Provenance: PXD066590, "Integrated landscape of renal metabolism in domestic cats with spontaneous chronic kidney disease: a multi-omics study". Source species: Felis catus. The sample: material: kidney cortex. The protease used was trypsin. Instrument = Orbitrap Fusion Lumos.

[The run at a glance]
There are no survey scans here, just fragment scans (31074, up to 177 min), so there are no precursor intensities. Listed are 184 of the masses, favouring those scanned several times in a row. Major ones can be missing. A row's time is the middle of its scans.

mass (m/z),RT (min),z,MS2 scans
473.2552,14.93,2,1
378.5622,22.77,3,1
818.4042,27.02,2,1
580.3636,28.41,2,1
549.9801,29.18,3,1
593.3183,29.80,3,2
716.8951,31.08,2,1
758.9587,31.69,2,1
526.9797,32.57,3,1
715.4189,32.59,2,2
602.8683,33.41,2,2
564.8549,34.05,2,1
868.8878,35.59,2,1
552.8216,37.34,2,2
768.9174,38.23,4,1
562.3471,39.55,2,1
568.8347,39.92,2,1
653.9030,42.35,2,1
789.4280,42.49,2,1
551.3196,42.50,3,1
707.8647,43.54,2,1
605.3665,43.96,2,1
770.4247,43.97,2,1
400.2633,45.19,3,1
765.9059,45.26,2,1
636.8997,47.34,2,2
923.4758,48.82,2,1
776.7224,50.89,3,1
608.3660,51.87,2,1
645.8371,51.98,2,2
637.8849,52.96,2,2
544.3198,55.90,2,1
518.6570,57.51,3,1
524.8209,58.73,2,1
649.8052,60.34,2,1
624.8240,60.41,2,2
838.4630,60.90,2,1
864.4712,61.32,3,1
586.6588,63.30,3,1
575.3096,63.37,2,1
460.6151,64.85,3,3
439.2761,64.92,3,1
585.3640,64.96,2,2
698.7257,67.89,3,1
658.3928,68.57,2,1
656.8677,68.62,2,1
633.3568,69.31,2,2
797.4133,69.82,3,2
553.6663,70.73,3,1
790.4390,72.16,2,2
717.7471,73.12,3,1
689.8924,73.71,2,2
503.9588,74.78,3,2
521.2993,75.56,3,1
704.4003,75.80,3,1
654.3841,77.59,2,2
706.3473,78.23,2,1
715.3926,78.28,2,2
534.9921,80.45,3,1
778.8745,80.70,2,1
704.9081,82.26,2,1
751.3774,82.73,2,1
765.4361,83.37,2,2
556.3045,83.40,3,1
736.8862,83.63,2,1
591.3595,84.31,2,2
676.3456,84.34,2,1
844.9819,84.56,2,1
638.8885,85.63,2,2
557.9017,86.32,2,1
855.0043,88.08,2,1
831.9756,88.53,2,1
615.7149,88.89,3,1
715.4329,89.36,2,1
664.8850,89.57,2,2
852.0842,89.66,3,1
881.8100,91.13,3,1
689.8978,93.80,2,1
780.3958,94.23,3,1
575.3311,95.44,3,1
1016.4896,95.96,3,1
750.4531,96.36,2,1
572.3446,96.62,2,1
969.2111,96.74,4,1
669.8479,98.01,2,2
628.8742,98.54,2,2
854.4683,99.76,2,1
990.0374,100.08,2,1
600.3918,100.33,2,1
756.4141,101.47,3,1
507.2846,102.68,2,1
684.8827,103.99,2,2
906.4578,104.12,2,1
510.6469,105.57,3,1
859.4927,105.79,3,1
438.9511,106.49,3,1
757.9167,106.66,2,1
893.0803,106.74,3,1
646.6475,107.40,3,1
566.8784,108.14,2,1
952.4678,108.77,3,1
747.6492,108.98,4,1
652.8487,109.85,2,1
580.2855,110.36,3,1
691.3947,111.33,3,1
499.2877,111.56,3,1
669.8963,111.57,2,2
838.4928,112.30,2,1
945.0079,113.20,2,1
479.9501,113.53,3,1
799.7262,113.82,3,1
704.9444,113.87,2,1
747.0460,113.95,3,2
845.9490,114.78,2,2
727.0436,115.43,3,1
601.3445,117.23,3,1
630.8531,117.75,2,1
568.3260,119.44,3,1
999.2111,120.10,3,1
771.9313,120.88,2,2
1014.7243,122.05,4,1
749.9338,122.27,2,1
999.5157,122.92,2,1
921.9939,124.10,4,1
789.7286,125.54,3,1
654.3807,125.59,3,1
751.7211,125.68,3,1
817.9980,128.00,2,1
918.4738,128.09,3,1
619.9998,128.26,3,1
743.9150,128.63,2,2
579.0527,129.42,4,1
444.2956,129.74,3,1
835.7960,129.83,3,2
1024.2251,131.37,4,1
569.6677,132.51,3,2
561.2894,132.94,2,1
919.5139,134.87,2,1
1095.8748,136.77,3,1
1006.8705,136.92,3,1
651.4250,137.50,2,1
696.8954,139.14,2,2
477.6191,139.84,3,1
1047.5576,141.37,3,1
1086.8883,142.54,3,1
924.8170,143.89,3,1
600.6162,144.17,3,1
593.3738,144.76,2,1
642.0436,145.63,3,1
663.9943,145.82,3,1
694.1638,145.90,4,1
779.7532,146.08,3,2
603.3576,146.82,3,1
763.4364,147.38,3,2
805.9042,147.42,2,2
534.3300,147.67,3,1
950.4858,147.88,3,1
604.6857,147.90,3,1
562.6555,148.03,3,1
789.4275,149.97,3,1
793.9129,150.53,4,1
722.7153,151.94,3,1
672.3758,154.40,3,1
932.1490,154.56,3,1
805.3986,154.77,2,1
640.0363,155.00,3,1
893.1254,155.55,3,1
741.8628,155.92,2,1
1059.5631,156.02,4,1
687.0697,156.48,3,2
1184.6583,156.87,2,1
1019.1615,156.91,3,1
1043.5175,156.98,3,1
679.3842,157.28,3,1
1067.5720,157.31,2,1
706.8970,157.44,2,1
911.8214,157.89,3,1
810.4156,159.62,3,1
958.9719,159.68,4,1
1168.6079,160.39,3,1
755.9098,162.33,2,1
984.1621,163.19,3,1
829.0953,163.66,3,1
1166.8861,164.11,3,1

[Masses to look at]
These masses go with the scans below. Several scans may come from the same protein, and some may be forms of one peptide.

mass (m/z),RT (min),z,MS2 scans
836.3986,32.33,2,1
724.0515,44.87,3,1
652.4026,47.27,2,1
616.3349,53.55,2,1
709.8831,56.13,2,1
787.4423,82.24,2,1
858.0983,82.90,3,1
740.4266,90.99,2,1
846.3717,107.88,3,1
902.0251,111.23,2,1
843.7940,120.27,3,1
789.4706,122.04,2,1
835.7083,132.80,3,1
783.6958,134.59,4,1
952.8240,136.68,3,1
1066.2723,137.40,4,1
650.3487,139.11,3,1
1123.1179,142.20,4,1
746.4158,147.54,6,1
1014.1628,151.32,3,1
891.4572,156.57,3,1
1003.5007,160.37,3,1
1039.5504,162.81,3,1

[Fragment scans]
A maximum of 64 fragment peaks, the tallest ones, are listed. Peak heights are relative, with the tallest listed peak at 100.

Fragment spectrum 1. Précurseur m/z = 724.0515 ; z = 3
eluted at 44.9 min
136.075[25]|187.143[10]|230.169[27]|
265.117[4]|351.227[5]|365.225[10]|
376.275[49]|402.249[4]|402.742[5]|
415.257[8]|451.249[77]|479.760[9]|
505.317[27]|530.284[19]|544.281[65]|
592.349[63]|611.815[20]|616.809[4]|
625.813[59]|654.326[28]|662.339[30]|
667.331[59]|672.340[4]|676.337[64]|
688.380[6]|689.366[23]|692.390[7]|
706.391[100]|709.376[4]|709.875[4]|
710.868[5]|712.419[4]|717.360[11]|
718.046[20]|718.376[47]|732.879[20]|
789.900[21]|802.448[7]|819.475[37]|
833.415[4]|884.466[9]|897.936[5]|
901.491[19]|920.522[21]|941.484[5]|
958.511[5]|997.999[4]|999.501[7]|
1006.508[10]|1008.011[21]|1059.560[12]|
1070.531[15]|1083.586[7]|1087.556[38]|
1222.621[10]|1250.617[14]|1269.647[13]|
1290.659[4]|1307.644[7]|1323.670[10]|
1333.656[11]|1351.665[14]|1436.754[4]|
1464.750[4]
Leading candidate: [TMT6plex]-LRTEGDGEYTLNSEK[TMT6plex]
Reliability: 99%
Could also be: nothing close
Explained peaks:
136.075 → imm. Y
230.169 → intact tag
265.117 → internal YT
365.225 → b4(2+)
376.275 → y1
451.249 → b6(2+)
479.760 → b7(2+)
505.317 → y2
544.281 → b8(2+)
592.349 → y3
616.809 → b9-18(2+)
625.813 → b9(2+)
667.331 → b10-18(2+)
676.337 → b10(2+)
688.380 → y4-18
689.366 → y4-17
706.391 → y4
712.419 → b4-17
718.046 → precursor-18(3+)
718.376 → precursor-17(3+)
732.879 → b11(2+)
789.900 → b12(2+)
802.448 → y5-17
819.475 → y5
833.415 → b13(2+)
884.466 → b6-17
897.936 → b14(2+)
901.491 → b6
920.522 → y6
941.484 → b7-17
958.511 → b7
1059.560 → a8
1070.531 → b8-17
1083.586 → y7
1087.556 → b8
1222.621 → a9
1250.617 → b9
1269.647 → y9
1323.670 → a10
1333.656 → b10-18
1351.665 → b10
1436.754 → a11
1464.750 → b11

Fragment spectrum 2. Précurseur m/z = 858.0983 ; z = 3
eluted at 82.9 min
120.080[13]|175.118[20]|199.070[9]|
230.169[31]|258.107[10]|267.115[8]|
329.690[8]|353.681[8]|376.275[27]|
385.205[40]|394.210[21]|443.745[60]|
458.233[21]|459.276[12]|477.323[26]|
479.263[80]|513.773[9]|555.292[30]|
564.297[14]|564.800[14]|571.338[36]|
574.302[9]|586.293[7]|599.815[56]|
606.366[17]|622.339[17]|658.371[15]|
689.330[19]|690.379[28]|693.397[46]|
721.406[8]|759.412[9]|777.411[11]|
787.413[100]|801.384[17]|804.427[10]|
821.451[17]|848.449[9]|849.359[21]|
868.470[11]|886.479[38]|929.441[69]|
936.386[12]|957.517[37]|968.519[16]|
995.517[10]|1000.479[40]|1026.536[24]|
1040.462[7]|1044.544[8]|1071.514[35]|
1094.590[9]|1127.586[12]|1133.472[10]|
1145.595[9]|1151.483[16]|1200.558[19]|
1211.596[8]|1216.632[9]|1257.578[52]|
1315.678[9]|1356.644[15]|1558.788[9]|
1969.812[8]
Leading candidate: [TMT6plex]-GGQVSEVASTAVGEAAAGSQQGPER
Reliability: 99%
Could also be: nothing close
Explained peaks:
175.118 → y1
230.169 → intact tag
258.107 → internal GEA
458.233 → y4
571.338 → b4
586.293 → y5
658.371 → b5
787.413 → b6
801.384 → y7
868.470 → b7-18
886.479 → b7
929.441 → y9
957.517 → b8
1000.479 → y10
1026.536 → b9-18
1044.544 → b9
1071.514 → y11
1127.586 → b10-18
1145.595 → b10
1200.558 → y12
1216.632 → b11
1257.578 → y13
1356.644 → y14

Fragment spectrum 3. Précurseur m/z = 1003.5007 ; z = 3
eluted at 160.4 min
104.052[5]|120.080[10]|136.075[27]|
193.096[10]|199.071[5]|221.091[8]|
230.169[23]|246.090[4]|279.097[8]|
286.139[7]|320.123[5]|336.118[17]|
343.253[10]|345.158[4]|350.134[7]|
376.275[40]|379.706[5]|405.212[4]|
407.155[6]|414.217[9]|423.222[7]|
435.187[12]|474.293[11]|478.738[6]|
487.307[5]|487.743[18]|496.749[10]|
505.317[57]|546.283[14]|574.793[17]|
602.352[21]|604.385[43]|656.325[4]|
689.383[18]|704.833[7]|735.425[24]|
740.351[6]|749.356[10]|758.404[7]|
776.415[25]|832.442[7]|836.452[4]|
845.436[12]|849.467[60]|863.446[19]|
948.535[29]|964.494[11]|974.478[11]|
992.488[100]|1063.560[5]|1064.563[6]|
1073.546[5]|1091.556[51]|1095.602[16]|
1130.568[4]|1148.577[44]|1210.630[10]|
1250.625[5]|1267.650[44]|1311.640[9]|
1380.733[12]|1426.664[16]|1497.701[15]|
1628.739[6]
Leading candidate: [TMT6plex]-IMQSSSEVGYDAMLGDFVNMVEK[TMT6plex]
Reliability: 99%
Could also be: nothing close
Explained peaks:
104.052 → imm. M
120.080 → imm. F
136.075 → imm. Y
193.096 → internal GY-28
221.091 → internal GY
230.169 → intact tag
246.090 → internal NM
279.097 → internal YD
286.139 → internal EVG
320.123 → internal GDF
336.118 → internal GYD
343.253 → b1
345.158 → internal VNM
350.134 → internal YDA
376.275 → y1
407.155 → internal GYDA
435.187 → internal VGYD
474.293 → b2
487.307 → y2-18
505.317 → y2
602.352 → b3
604.385 → y3
689.383 → b4
735.425 → y4
758.404 → b5-18
776.415 → b5
832.442 → y5-17
845.436 → b6-18
849.467 → y5
863.446 → b6
948.535 → y6
964.494 → a7
974.478 → b7-18
992.488 → b7
1063.560 → a8
1064.563 → a8 M+1
1073.546 → b8-18
1091.556 → b8
1095.602 → y7
1130.568 → b9-18
1148.577 → b9
1210.630 → y8
1250.625 → y9-17
1267.650 → y9
1311.640 → b10
1380.733 → y10
1426.664 → b11
1497.701 → b12
1628.739 → b13

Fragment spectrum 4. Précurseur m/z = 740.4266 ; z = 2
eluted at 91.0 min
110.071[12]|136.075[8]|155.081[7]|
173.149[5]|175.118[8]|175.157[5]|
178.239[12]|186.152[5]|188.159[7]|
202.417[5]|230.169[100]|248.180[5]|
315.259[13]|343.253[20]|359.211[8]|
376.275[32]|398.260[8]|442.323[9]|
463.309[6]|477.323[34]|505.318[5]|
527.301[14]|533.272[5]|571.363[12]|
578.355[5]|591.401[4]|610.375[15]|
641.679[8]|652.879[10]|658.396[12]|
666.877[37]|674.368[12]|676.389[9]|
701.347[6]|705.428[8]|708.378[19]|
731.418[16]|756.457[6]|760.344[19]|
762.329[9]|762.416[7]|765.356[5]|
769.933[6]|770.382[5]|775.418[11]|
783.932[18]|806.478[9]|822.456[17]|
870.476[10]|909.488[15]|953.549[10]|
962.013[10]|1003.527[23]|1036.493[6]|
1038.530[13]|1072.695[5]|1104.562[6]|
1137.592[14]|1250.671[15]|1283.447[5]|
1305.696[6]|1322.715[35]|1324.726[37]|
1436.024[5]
Leading candidate: [TMT6plex]-IVESPDFSK[TMT6plex]
Reliability: 99%
Could also be: nothing close
Explained peaks:
230.169 → intact tag
315.259 → a1
343.253 → b1
376.275 → y1
442.323 → b2
463.309 → y2
571.363 → b3
610.375 → y3
658.396 → b4
708.378 → y4-17
731.418 → precursor-18(2+)
822.456 → y5
870.476 → b6
909.488 → y6
1038.530 → y7
1137.592 → y8

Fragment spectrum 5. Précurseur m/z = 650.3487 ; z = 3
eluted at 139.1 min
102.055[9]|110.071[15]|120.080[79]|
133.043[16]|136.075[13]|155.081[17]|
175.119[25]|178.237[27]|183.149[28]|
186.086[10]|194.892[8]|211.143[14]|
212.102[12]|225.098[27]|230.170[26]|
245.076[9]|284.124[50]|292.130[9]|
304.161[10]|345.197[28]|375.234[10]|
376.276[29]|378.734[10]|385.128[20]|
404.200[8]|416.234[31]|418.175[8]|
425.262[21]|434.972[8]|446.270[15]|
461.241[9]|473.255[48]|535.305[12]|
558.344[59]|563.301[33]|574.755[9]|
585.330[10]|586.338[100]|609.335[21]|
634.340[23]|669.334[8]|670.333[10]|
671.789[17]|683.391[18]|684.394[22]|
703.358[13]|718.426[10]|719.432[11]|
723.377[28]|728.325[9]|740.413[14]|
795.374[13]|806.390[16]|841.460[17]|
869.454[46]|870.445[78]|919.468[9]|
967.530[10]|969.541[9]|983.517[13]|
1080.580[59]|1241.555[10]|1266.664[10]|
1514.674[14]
Leading candidate: [TMT6plex]-ADGIPGEPLFNYASIR
Reliability: 99%
Could also be: nothing close
Explained peaks:
102.055 → imm. E
120.080 → imm. F
136.075 → imm. Y
155.081 → internal PG
175.119 → y1
183.149 → internal IP-28
211.143 → internal IP
230.170 → intact tag
284.124 → internal PGE
375.234 → y3
416.234 → b2
446.270 → y4
473.255 → b3
558.344 → a4
586.338 → b4
609.335 → y5
683.391 → b5
723.377 → y6
740.413 → b6
841.460 → a7
869.454 → b7
870.445 → y7
1080.580 → y9

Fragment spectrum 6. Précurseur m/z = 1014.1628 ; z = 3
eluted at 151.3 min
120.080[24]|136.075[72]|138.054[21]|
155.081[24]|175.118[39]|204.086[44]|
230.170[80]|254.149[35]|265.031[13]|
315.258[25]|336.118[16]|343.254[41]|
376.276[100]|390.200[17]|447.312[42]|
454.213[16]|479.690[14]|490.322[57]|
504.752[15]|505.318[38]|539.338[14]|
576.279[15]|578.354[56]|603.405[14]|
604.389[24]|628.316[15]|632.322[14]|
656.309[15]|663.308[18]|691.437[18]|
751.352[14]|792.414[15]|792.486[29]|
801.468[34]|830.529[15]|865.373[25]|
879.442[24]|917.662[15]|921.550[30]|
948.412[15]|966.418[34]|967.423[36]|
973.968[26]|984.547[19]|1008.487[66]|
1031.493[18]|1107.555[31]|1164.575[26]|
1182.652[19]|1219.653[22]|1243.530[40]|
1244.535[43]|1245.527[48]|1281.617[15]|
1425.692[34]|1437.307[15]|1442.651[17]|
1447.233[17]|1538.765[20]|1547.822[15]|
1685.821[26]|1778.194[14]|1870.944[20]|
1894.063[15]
Relative to scan 3, this peptide measures about 31.99 Da heavier. The peaks in common include that scan's b1, y1, y2 and y3.
Leading candidate: [TMT6plex]-IM[Oxidation]QSSSEVGYDAMLGDFVNM[Oxidation]VEK[TMT6plex]
Reliability: 55%
Could also be: [TMT6plex]-IM[Oxidation]QSSSEVGYDAM[Oxidation]LGDFVNMVEK[TMT6plex] (30%)
Localization is not certain.
Explained peaks (best match):
120.080 → imm. F
136.075 → imm. Y
230.170 → intact tag
315.258 → a1
336.118 → internal GYD
343.254 → b1
376.276 → y1
505.318 → y2
604.389 → y3
792.414 → b5
801.468 → y5-64
879.442 → b6
1008.487 → b7
1107.555 → b8
1164.575 → b9
1219.653 → y9-64

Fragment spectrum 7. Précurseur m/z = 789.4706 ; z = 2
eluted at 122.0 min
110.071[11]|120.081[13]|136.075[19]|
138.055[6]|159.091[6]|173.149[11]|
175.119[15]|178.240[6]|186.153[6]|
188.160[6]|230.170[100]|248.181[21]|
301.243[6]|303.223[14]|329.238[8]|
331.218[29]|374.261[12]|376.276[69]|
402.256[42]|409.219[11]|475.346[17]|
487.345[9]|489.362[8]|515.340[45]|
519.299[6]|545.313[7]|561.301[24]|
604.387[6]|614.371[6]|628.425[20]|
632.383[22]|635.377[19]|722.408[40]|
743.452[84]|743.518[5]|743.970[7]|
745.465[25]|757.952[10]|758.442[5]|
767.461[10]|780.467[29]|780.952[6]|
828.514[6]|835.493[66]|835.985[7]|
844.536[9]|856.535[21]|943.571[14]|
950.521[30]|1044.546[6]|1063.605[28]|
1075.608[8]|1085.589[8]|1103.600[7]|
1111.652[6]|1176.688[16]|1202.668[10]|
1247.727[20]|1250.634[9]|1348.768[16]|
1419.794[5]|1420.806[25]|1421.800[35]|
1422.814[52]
Leading candidate: [TMT6plex]-TALLDISC[Carbamidomethyl]VK[TMT6plex]
Reliability: 99%
Could also be: nothing close
Explained peaks:
230.170 → intact tag
303.223 → a1
331.218 → b1
374.261 → a2
376.276 → y1
402.256 → b2
475.346 → y2
487.345 → a3
515.340 → b3
628.425 → b4
635.377 → y3
722.408 → y4
743.452 → b5
780.467 → precursor-18(2+)
780.952 → precursor-17(2+)
835.493 → y5
856.535 → b6
943.571 → b7
950.521 → y6
1063.605 → y7
1075.608 → a8
1085.589 → b8-18
1103.600 → b8
1176.688 → y8
1202.668 → b9
1247.727 → y9

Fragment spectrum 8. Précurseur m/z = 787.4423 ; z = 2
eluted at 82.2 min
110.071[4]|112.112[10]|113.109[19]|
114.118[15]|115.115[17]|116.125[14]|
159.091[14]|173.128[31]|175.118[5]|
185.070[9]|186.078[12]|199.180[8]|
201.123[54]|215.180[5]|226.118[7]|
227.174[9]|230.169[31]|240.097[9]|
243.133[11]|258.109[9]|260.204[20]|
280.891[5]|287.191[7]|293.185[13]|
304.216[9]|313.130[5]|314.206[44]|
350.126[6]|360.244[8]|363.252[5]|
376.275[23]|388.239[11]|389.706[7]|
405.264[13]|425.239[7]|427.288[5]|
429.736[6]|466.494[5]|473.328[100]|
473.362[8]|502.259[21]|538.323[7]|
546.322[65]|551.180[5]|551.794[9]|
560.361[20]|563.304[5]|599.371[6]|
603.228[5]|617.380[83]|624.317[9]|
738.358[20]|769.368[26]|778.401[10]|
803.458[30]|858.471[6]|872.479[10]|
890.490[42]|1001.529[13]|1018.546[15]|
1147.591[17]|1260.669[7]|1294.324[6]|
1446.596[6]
Leading candidate: TVIIEQSWGSPK[TMT6plex]
Reliability: 99%
Could also be: nothing close
Explained peaks:
159.091 → imm. W
173.128 → a2
199.180 → internal II-28
201.123 → b2
227.174 → internal II
230.169 → intact tag
240.097 → internal EQ-18
243.133 → internal IE
258.109 → internal EQ
314.206 → b3
376.275 → y1
427.288 → b4
473.328 → y2
538.323 → b5-18
560.361 → y3
599.371 → y4-18
617.380 → y4
803.458 → y5
872.479 → y6-18
890.490 → y6
1001.529 → y7-17
1018.546 → y7
1147.591 → y8
1260.669 → y9

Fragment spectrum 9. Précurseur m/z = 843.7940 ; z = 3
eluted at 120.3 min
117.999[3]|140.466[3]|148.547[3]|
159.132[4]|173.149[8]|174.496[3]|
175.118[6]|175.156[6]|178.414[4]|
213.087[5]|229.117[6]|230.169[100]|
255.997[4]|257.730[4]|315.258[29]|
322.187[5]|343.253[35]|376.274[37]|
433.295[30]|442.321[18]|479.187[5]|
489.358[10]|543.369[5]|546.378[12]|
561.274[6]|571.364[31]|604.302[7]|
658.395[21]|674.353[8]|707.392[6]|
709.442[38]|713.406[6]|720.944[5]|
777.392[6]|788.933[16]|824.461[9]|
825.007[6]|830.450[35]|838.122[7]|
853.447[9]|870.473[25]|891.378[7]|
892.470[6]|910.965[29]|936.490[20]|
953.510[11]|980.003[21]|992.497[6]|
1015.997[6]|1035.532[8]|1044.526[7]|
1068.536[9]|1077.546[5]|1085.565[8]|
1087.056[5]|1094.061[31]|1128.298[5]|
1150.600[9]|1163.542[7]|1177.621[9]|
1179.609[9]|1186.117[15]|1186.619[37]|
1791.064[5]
Relative to scan 4, the neutral mass is about 1049.52 Da heavier. The peaks in common include that scan's b1, b2, b3, b4, b6 and y1.
Leading candidate: [TMT6plex]-IVESPDFSK[TMT6plex]DEDYLGK[TMT6plex]
Reliability: 99%
Could also be: nothing close
Explained peaks:
213.087 → internal PD
229.117 → internal VE
230.169 → intact tag
315.258 → a1
343.253 → b1
376.274 → y1
433.295 → y2
442.321 → b2
543.369 → a3
546.378 → y3
571.364 → b3
658.395 → b4
707.392 → internal DFSK[TMT6plex]
709.442 → y4
713.406 → y8(2+)
788.933 → b10(2+)
824.461 → y5
830.450 → y10(2+)
838.122 → precursor-17(3+)
853.447 → b11(2+)
870.473 → b6
910.965 → b12(2+)
936.490 → y12(2+)
953.510 → y6
980.003 → y13(2+)
992.497 → b13(2+)
1044.526 → y14(2+)
1068.536 → y7
1077.546 → b15(2+)
1094.061 → y15(2+)

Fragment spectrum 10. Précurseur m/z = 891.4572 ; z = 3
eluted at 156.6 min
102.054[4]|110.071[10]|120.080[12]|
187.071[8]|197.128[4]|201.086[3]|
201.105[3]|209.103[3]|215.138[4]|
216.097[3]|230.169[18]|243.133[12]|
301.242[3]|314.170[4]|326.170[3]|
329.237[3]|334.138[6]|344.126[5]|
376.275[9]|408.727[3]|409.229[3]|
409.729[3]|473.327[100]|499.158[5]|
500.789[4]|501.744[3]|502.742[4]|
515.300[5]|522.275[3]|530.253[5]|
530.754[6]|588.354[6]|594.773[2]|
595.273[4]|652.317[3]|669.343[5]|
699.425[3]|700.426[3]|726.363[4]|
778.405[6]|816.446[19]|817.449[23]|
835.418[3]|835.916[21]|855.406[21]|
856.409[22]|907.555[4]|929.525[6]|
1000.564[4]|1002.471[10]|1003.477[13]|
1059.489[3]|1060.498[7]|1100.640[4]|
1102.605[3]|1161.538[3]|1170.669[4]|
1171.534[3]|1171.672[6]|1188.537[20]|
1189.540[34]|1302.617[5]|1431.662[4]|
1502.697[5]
Leading candidate: [TMT6plex]-EYFGEFGEIEAIELPMDPK[TMT6plex]
Reliability: 99%
Could also be: nothing close
Explained peaks:
102.054 → imm. E
120.080 → imm. F
187.071 → internal GE
201.086 → internal EA
215.138 → internal EI-28
230.169 → intact tag
243.133 → internal EI
314.170 → internal IEA
334.138 → internal FGE
344.126 → internal PMD
376.275 → y1
408.727 → y5(2+)
473.327 → y2
522.275 → b2
588.354 → y3
669.343 → b3
726.363 → b4
816.446 → y5
855.406 → b5
856.409 → b5 M+1
929.525 → y6
1002.471 → b6
1003.477 → b6 M+1
1059.489 → b7
1188.537 → b8

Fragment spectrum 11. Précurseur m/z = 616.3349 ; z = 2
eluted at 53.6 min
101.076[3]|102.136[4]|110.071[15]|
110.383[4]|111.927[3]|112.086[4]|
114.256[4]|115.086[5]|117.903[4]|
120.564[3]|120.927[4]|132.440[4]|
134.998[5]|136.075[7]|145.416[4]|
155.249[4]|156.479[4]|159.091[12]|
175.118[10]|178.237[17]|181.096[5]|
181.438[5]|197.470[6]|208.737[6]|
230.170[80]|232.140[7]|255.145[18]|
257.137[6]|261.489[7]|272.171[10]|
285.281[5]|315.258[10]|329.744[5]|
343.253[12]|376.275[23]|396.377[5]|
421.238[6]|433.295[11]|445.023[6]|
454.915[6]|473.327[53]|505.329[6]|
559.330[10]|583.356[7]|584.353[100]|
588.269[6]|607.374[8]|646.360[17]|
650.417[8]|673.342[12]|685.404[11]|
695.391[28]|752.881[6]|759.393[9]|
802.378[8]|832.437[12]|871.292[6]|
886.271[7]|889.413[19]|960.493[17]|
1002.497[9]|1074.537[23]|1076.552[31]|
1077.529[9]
Leading candidate: [TMT6plex]-LSESWQPR
Reliability: 99%
Could also be: nothing close
Explained peaks:
112.086 → imm. R-17
159.091 → imm. W
175.118 → y1
230.170 → intact tag
255.145 → y2-17
272.171 → y2
315.258 → a1
343.253 → b1
559.330 → b3
646.360 → b4
673.342 → y5
802.378 → y6
832.437 → b5
889.413 → y7
960.493 → b6

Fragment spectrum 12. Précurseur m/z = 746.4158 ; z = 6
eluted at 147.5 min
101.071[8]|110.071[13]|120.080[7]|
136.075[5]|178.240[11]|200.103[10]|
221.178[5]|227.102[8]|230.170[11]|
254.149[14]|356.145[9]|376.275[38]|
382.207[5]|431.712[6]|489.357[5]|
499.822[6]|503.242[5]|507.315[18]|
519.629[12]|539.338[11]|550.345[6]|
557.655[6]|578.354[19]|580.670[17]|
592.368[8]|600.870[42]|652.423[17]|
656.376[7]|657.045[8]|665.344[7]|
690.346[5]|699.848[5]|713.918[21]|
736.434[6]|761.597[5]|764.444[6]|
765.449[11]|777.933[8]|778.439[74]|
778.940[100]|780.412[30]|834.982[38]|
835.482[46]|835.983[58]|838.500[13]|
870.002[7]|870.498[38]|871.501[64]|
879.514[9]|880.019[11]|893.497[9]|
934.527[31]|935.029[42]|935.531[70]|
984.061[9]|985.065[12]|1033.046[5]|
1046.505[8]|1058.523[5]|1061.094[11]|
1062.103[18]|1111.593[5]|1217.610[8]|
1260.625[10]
Leading candidate: [TMT6plex]-QSK[TMT6plex]PVTTPEEIAQVATISAN[Deamidated]GDK[TMT6plex]EIGNIISDAMK[TMT6plex]
Reliability: 75%
Could also be: [TMT6plex]-QSK[TMT6plex]PVTTPEEIAQVATISANGDK[TMT6plex]EIGN[Deamidated]IISDAMK[TMT6plex] (15%)
Explained peaks (best match):
101.071 → imm. Q
230.170 → intact tag
356.145 → internal PEE
376.275 → y1
499.822 → b5(2+)
507.315 → y2
550.345 → b6(2+)
578.354 → y3
600.870 → b7(2+)
713.918 → b9(2+)
778.439 → b10(2+)
778.940 → b10(2+) M+1
780.412 → y5
834.982 → b11(2+)
835.482 → b11(2+) M+1
835.983 → b11(2+) M+2
870.498 → b12(2+)
880.019 → y12-18(2+)
893.497 → y6
934.527 → b13(2+)
935.029 → b13(2+) M+1
935.531 → b13(2+) M+2
984.061 → b14(2+)
1061.094 → b16-18(2+)
1111.593 → y17(2+)

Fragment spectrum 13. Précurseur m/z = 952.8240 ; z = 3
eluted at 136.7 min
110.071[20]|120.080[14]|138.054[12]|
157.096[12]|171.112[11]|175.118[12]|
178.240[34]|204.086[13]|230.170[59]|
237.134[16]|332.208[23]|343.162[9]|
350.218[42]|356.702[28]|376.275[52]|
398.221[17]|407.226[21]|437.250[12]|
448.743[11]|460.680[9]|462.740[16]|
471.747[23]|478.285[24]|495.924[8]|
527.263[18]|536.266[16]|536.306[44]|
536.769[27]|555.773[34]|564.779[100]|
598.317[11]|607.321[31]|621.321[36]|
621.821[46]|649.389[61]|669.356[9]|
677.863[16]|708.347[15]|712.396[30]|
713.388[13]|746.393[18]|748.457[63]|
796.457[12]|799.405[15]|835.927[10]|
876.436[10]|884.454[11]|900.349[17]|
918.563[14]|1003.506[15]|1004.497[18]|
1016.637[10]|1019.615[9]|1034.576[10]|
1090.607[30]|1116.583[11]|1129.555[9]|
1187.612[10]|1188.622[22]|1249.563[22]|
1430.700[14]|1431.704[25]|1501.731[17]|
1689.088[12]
Leading candidate: HVIPM[Oxidation]NPNTNDLFSAVGDGIVLC[Carbamidomethyl]K[TMT6plex]
Reliability: 85%
Could also be: nothing close
Explained peaks:
110.071 → imm. H
120.080 → imm. F
230.170 → intact tag
237.134 → b2
332.208 → b3-18
343.162 → internal NDL
350.218 → b3
376.275 → y1
536.306 → y2
649.389 → y3
708.347 → b6
748.457 → y4
918.563 → y6
1090.607 → y8
1249.563 → b11

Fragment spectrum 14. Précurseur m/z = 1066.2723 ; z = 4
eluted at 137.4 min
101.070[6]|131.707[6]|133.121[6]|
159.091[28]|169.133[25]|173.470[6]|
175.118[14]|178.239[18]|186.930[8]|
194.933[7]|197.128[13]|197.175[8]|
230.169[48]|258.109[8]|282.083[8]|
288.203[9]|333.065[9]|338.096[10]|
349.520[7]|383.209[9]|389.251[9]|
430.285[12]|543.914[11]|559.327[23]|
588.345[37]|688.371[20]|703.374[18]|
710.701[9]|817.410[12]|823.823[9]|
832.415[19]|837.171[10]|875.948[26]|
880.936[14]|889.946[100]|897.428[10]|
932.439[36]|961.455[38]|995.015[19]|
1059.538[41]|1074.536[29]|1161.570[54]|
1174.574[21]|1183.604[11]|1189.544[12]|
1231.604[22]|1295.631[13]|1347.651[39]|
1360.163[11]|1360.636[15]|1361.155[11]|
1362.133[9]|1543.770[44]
Leading candidate: [TMT6plex]-SLEEEDQETMK[TMT6plex]PLETENQEPVWSLEEDQATLR
Reliability: 99%
Could also be: nothing close
Explained peaks:
101.070 → imm. Q
159.091 → imm. W
169.133 → internal PV-28
175.118 → y1
197.128 → internal PV
230.169 → intact tag
258.109 → internal QE
288.203 → y2
383.209 → internal PVW
389.251 → y3
430.285 → b2
559.327 → b3
588.345 → y5
688.371 → b4
703.374 → y6
817.410 → b5
832.415 → y7
880.936 → b11-18(2+)
889.946 → b11(2+)
932.439 → b6
961.455 → y8
995.015 → b13(2+)
1059.538 → b14(2+)
1074.536 → y9
1161.570 → y10
1174.574 → b16(2+)
1189.544 → b8
1231.604 → b17(2+)
1295.631 → b18(2+)
1347.651 → y11
1360.163 → b19(2+)
1543.770 → y13

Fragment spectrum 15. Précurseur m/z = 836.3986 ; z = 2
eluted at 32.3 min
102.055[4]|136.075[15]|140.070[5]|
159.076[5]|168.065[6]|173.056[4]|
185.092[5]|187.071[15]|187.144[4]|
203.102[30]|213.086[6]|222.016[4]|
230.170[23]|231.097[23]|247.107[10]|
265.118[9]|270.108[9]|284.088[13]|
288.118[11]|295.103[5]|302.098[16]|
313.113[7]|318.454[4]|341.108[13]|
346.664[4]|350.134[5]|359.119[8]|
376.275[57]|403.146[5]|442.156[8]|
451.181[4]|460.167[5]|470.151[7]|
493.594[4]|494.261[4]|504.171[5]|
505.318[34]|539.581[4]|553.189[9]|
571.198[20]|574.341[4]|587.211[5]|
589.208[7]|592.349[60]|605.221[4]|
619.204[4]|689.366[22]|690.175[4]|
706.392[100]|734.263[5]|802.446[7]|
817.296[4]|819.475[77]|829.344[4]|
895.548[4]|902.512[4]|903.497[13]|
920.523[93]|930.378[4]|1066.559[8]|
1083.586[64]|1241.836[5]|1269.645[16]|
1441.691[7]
Against scan 1, the neutral mass is about 498.35 Da lighter. Shared peaks include scan 1's y1, y2, y3, y4, y5, y6, y7 and y9. Moved by the same mass: that scan's b6 to 403.146 (b4 here), b7 to 460.167 (b5 here), b8 to 589.208 (b6 here).
Leading candidate: TEGDGEYTLNSEK[TMT6plex]
Reliability: 99%
Could also be: nothing close
Explained peaks:
102.055 → imm. E
136.075 → imm. Y
159.076 → internal EG-28
173.056 → internal GD
187.071 → internal EG
203.102 → a2
213.086 → b2-18
230.170 → intact tag
231.097 → b2
247.107 → internal YT-18
265.118 → internal YT
270.108 → b3-18
284.088 → internal EGD-18
288.118 → b3
302.098 → internal EGD
350.134 → internal GEY
359.119 → internal EGDG
376.275 → y1
403.146 → b4
442.156 → b5-18
451.181 → internal GEYT
460.167 → b5
505.318 → y2
571.198 → b6-18
574.341 → y3-18
589.208 → b6
592.349 → y3
689.366 → y4-17
706.392 → y4
734.263 → b7-18
802.446 → y5-17
819.475 → y5
902.512 → y6-18
903.497 → y6-17
920.523 → y6
1066.559 → y7-17
1083.586 → y7
1269.645 → y9
1441.691 → y11

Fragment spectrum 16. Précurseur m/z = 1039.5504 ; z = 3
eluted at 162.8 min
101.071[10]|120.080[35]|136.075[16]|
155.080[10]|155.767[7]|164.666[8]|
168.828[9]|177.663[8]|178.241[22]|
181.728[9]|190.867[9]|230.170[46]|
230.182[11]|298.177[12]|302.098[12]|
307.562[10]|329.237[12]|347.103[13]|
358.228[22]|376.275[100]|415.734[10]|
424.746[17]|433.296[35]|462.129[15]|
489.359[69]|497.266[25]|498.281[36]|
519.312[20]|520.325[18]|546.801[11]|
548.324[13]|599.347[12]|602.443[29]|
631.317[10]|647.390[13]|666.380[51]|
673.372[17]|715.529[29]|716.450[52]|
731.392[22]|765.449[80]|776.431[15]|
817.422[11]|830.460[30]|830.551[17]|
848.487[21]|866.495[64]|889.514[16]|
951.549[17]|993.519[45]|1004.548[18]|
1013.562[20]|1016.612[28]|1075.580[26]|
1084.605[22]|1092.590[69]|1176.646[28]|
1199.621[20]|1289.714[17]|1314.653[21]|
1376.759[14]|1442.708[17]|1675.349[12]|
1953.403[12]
Leading candidate: [TMT6plex]-AFAFVTFADDQVAQSLC[Carbamidomethyl]GEDLIIK[TMT6plex]
Reliability: 99%
Could also be: nothing close
Explained peaks:
101.071 → imm. Q
120.080 → imm. F
230.170 → intact tag
302.098 → internal ADD
347.103 → internal C[Carbamidomethyl]GE
376.275 → y1
462.129 → internal C[Carbamidomethyl]GED
489.359 → y2
519.312 → b3
602.443 → y3
666.380 → b4
715.529 → y4
765.449 → b5
830.551 → y5
848.487 → b6-18
866.495 → b6
1013.562 → b7
1016.612 → y7
1084.605 → b8
1176.646 → y8
1199.621 → b9
1314.653 → b10
1376.759 → y10
1442.708 → b11

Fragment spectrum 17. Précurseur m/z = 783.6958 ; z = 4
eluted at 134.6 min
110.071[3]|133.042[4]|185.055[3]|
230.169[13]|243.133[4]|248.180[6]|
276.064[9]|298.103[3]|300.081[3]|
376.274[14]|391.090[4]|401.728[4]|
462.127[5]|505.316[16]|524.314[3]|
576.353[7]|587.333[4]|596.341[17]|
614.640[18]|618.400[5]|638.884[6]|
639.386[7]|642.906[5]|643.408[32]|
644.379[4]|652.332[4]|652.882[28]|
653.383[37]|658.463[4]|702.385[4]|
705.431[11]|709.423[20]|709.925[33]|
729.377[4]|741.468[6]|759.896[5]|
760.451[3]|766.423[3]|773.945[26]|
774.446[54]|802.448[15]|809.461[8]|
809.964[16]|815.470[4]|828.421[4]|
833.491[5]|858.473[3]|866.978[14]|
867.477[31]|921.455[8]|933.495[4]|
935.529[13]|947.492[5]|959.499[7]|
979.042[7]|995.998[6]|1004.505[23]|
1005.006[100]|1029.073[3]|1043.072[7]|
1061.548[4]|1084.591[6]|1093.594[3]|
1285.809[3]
Leading candidate: [TMT6plex]-ETLELLK[TMT6plex]PVGSEDSQTLQSLEK[TMT6plex]
Reliability: 99%
Could also be: nothing close
Explained peaks:
230.169 → intact tag
376.274 → y1
505.316 → y2
524.314 → y7(2+)
618.400 → y3
643.408 → b7(2+)
702.385 → b4
705.431 → y4
741.468 → b9(2+)
815.470 → b5
833.491 → y5
935.529 → b13(2+)
979.042 → b14(2+)
1043.072 → b15(2+)
1084.591 → b16-18(2+)
1093.594 → b16(2+)
1285.809 → b7

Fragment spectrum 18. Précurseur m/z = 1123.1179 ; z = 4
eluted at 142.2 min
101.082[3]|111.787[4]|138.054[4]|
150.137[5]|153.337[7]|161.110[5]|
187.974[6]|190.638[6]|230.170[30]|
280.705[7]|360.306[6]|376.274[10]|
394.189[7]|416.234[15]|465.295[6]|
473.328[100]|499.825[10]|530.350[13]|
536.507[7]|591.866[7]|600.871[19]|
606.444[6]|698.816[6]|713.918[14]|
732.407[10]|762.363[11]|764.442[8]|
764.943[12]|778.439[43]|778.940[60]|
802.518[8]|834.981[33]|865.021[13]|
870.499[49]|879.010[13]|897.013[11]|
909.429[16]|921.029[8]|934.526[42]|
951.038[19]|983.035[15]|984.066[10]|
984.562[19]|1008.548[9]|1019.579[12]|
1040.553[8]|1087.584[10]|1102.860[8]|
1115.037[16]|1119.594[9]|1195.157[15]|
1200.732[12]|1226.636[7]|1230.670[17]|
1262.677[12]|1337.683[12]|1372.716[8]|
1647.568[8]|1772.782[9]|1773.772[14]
Leading candidate: [TMT6plex]-QSK[TMT6plex]PVTTPEEIAQVATISAN[Deamidated]GDK[TMT6plex]EIGNIISDAM[Oxidation]K[TMT6plex]
Reliability: 85%
Could also be: nothing close
Explained peaks:
230.170 → intact tag
376.274 → y1
499.825 → b5(2+)
530.350 → y3-64
591.866 → b7-18(2+)
600.871 → b7(2+)
713.918 → b9(2+)
732.407 → y5-64
778.439 → b10(2+)
778.940 → b10(2+) M+1
802.518 → b3
834.981 → b11(2+)
865.021 → y12-64(2+)
870.499 → b12(2+)
897.013 → y12(2+)
934.526 → b13(2+)
951.038 → y14-64(2+)
983.035 → y14(2+)
984.066 → b14(2+)
984.562 → b14(2+) M+1
1008.548 → y15-64(2+)
1019.579 → b15(2+)
1040.553 → y15(2+)
1087.584 → y17-64(2+)
1119.594 → y17(2+)
1200.732 → b7

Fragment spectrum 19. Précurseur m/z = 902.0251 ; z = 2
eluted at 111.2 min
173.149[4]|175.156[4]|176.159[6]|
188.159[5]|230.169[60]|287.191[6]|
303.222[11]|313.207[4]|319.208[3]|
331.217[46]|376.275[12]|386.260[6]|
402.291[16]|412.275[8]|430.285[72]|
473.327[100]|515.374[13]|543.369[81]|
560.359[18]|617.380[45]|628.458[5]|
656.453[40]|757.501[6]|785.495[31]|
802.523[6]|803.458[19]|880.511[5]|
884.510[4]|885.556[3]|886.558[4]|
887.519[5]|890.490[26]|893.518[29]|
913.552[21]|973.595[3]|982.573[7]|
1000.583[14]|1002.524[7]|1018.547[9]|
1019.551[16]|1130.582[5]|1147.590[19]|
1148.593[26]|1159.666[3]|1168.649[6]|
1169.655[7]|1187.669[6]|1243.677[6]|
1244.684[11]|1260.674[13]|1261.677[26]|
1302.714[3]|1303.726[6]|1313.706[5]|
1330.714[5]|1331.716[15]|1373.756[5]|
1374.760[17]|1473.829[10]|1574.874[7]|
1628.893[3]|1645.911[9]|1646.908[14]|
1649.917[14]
Compared with scan 8, this peptide measures about 229.17 Da heavier. Shared peaks include that scan's y2, y3, y4, y5, y6, y7, y8 and y9. Moved by the same mass: that scan's b2 to 430.285, b3 to 543.369, b4 to 656.453.
Leading candidate: [TMT6plex]-TVIIEQSWGSPK[TMT6plex]
Reliability: 99%
Could also be: nothing close
Explained peaks:
230.169 → intact tag
303.222 → a1
331.217 → b1
376.275 → y1
402.291 → a2
412.275 → b2-18
430.285 → b2
473.327 → y2
515.374 → a3
543.369 → b3
560.359 → y3
617.380 → y4
628.458 → a4
656.453 → b4
757.501 → a5
785.495 → b5
803.458 → y5
885.556 → a6
890.490 → y6
913.552 → b6
982.573 → b7-18
1000.583 → b7
1018.547 → y7
1147.590 → y8
1148.593 → y8 M+1
1168.649 → b8-18
1169.655 → b8-18 M+1
1243.677 → b9
1260.674 → y9
1302.714 → a10
1330.714 → b10
1373.756 → y10

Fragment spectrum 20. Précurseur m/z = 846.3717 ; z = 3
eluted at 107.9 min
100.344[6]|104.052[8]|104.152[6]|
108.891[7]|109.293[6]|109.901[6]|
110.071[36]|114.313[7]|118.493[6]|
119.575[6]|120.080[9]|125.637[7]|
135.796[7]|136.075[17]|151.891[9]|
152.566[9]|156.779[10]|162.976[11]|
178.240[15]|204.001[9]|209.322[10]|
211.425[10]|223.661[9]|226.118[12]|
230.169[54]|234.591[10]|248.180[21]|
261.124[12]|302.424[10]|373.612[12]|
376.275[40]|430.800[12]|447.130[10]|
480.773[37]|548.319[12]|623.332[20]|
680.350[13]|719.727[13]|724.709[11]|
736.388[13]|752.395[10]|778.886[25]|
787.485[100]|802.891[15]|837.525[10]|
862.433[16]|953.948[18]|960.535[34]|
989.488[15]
Leading candidate: [TMT6plex]-EEK[TMT6plex]DPGMGGMGGMGGGM[Oxidation]GGGM[Oxidation]F
Reliability: 45%
Could also be: [TMT6plex]-EEK[TMT6plex]DPGMGGMGGM[Oxidation]GGGMGGGM[Oxidation]F (5%)
Localization is not certain.
Explained peaks (best match):
104.052 → imm. M
120.080 → imm. F
230.169 → intact tag
480.773 → b4(2+)
623.332 → b7(2+)
680.350 → b9(2+)
802.891 → b12(2+)
953.948 → b16(2+)
960.535 → b4

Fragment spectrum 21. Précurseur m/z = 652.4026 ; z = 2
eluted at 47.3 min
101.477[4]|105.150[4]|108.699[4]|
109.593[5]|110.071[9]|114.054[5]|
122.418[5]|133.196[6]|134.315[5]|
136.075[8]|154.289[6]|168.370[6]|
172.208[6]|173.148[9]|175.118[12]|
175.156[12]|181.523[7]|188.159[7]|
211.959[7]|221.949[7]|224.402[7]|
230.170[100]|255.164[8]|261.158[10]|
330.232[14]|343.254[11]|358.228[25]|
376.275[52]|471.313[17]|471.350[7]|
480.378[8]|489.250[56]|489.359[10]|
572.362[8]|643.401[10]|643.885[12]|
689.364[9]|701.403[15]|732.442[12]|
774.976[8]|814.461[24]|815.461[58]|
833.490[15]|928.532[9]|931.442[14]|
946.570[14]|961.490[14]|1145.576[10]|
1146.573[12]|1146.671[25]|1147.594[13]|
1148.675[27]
Leading candidate: [TMT6plex]-QLTENLK[TMT6plex]
Reliability: 99%
Could also be: nothing close
Explained peaks:
230.170 → intact tag
330.232 → a1
358.228 → b1
376.275 → y1
471.313 → b2
471.350 → y2-18
489.359 → y2
572.362 → b3
643.401 → precursor-18(2+)
643.885 → precursor-17(2+)
701.403 → b4
732.442 → y4
833.490 → y5
928.532 → b6
946.570 → y6

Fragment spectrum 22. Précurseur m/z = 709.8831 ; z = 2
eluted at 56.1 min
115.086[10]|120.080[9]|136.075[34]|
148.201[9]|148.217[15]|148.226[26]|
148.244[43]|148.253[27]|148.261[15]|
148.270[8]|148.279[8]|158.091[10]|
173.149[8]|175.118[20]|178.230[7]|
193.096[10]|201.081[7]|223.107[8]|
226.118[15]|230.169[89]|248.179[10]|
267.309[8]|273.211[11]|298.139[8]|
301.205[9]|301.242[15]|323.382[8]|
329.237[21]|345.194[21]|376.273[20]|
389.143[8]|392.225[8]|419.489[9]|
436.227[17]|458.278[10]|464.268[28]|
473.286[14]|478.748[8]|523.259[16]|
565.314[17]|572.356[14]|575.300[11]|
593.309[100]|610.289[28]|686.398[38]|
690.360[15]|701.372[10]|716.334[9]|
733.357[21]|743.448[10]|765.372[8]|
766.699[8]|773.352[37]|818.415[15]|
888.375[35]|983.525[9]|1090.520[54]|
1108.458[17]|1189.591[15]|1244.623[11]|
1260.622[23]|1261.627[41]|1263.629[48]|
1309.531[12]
Leading candidate: [TMT6plex]-VGSVNPAENFR
Reliability: 99%
Could also be: nothing close
Explained peaks:
120.080 → imm. F
158.091 → y1-17
175.118 → y1
230.169 → intact tag
298.139 → internal PAE
301.242 → a1
329.237 → b1
436.227 → y3
473.286 → b3
572.356 → b4
686.398 → b5
701.372 → precursor-17(2+)
716.334 → y6-17
733.357 → y6
983.525 → b8
1090.520 → y10

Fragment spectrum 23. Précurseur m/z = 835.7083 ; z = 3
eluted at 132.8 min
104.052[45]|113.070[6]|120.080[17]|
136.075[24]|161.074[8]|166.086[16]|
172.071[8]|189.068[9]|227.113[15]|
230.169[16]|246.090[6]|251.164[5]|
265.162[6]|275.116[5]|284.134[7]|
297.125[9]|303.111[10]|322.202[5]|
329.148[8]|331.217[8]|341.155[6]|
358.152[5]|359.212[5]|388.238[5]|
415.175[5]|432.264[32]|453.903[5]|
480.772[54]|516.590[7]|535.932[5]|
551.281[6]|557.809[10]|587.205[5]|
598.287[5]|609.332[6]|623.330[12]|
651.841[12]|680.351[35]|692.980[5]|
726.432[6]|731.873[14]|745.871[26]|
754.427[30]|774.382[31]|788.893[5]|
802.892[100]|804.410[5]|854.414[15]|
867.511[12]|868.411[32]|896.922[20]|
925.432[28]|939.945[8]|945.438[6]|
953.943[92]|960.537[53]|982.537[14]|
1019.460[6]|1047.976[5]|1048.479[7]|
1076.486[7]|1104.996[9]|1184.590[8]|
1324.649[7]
Leading candidate: [TMT6plex]-EEK[TMT6plex]DPGMGGMGGMGGGMGGGMF
Reliability: 99%
Could also be: nothing close
Explained peaks:
104.052 → imm. M
120.080 → imm. F
161.074 → internal GM-28
166.086 → y1
172.071 → internal GGG
189.068 → internal GM
230.169 → intact tag
246.090 → internal GMG
297.125 → y2
303.111 → internal GMGG
331.217 → a1
359.212 → b1
480.772 → b4(2+)
557.809 → b6(2+)
623.330 → b7(2+)
651.841 → b8(2+)
680.351 → b9(2+)
745.871 → b10(2+)
774.382 → b11(2+)
802.892 → b12(2+)
868.411 → b13(2+)
896.922 → b14(2+)
925.432 → b15(2+)
945.438 → b16-17(2+)
953.943 → b16(2+)
960.537 → b4
1019.460 → b17(2+)
1047.976 → b18(2+)
1048.479 → b18(2+) M+1
1076.486 → b19(2+)
1104.996 → b20(2+)

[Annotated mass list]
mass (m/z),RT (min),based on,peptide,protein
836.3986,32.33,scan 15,TEGDGEYTLNSEK[TMT6plex],Haptoglobin (E3UTY9)
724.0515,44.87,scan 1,[TMT6plex]-LRTEGDGEYTLNSEK[TMT6plex],Haptoglobin (E3UTY9)
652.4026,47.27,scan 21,[TMT6plex]-QLTENLK[TMT6plex],CD109
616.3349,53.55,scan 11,[TMT6plex]-LSESWQPR,CD109
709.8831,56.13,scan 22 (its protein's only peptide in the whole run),[TMT6plex]-VGSVNPAENFR,XRCC5 (rests on one peptide)
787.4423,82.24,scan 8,TVIIEQSWGSPK[TMT6plex],"60 kDa heat shock protein, mitochondrial (A0ABI7YC12)"
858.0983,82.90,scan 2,[TMT6plex]-GGQVSEVASTAVGEAAAGSQQGPER,NES
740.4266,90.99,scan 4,[TMT6plex]-IVESPDFSK[TMT6plex],SEC23IP
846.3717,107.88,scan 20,[TMT6plex]-EEK[TMT6plex]DPGMGGMGGMGGGM[Oxidation]GGGM[Oxidation]F (only a guess),"60 kDa heat shock protein, mitochondrial (A0ABI7YC12), if the peptide is right"
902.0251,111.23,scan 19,[TMT6plex]-TVIIEQSWGSPK[TMT6plex],"60 kDa heat shock protein, mitochondrial (A0ABI7YC12)"
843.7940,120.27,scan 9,[TMT6plex]-IVESPDFSK[TMT6plex]DEDYLGK[TMT6plex],SEC23IP
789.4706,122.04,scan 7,[TMT6plex]-TALLDISC[Carbamidomethyl]VK[TMT6plex],ACSL4
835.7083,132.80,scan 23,[TMT6plex]-EEK[TMT6plex]DPGMGGMGGMGGGMGGGMF,"60 kDa heat shock protein, mitochondrial (A0ABI7YC12)"
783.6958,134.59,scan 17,[TMT6plex]-ETLELLK[TMT6plex]PVGSEDSQTLQSLEK[TMT6plex],NES
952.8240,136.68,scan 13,HVIPM[Oxidation]NPNTNDLFSAVGDGIVLC[Carbamidomethyl]K[TMT6plex],LCP1
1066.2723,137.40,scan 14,[TMT6plex]-SLEEEDQETMK[TMT6plex]PLETENQEPVWSLEEDQATLR,NES
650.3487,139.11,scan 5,[TMT6plex]-ADGIPGEPLFNYASIR,EOGT
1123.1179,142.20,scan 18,[TMT6plex]-QSK[TMT6plex]PVTTPEEIAQVATISAN[Deamidated]GDK[TMT6plex]EIGNIISDAM[Oxidation]K[TMT6plex],"60 kDa heat shock protein, mitochondrial (A0ABI7YC12)"
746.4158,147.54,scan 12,[TMT6plex]-QSK[TMT6plex]PVTTPEEIAQVATISAN[Deamidated]GDK[TMT6plex]EIGNIISDAMK[TMT6plex] (uncertain),"60 kDa heat shock protein, mitochondrial (A0ABI7YC12)"
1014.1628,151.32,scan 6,[TMT6plex]-IM[Oxidation]QSSSEVGYDAMLGDFVNM[Oxidation]VEK[TMT6plex] (site uncertain),"60 kDa heat shock protein, mitochondrial (A0ABI7YC12)"
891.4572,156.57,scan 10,[TMT6plex]-EYFGEFGEIEAIELPMDPK[TMT6plex],Heterogeneous nuclear ribonucleoprotein A/B (Q9XSY6)
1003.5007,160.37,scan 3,[TMT6plex]-IMQSSSEVGYDAMLGDFVNMVEK[TMT6plex],"60 kDa heat shock protein, mitochondrial (A0ABI7YC12)"
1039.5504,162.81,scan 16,[TMT6plex]-AFAFVTFADDQVAQSLC[Carbamidomethyl]GEDLIIK[TMT6plex],TARDBP

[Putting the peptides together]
- Scans 1 and 15: 2 peptides of Haptoglobin (E3UTY9). These scans cover residues 58-72 of its 347 residues.
- Scans 2, 14 and 17: 3 peptides of IF rod domain-containing protein (NES, A0ABI7WPZ5). These scans cover residues 618-639, 777-808 and 1087-1111 of its 1628 residues.
- Scans 3, 6, 8, 12, 18, 19 and 23: 4 peptides of 60 kDa heat shock protein, mitochondrial (A0ABI7YC12). These scans cover residues 61-72, 158-191, 484-506 and 542-563 of its 563 residues. Scan 20 may belong here too.
- Scans 4 and 9: 2 peptides of DDHD domain-containing protein (SEC23IP, A0ABI7X0V6). These scans cover residues 929-944 of its 1006 residues.
- Scans 11 and 21: 2 peptides of CD109 molecule (CD109, A0ABI7YNB8). These scans cover residues 945-951 and 1132-1139 of its 1446 residues.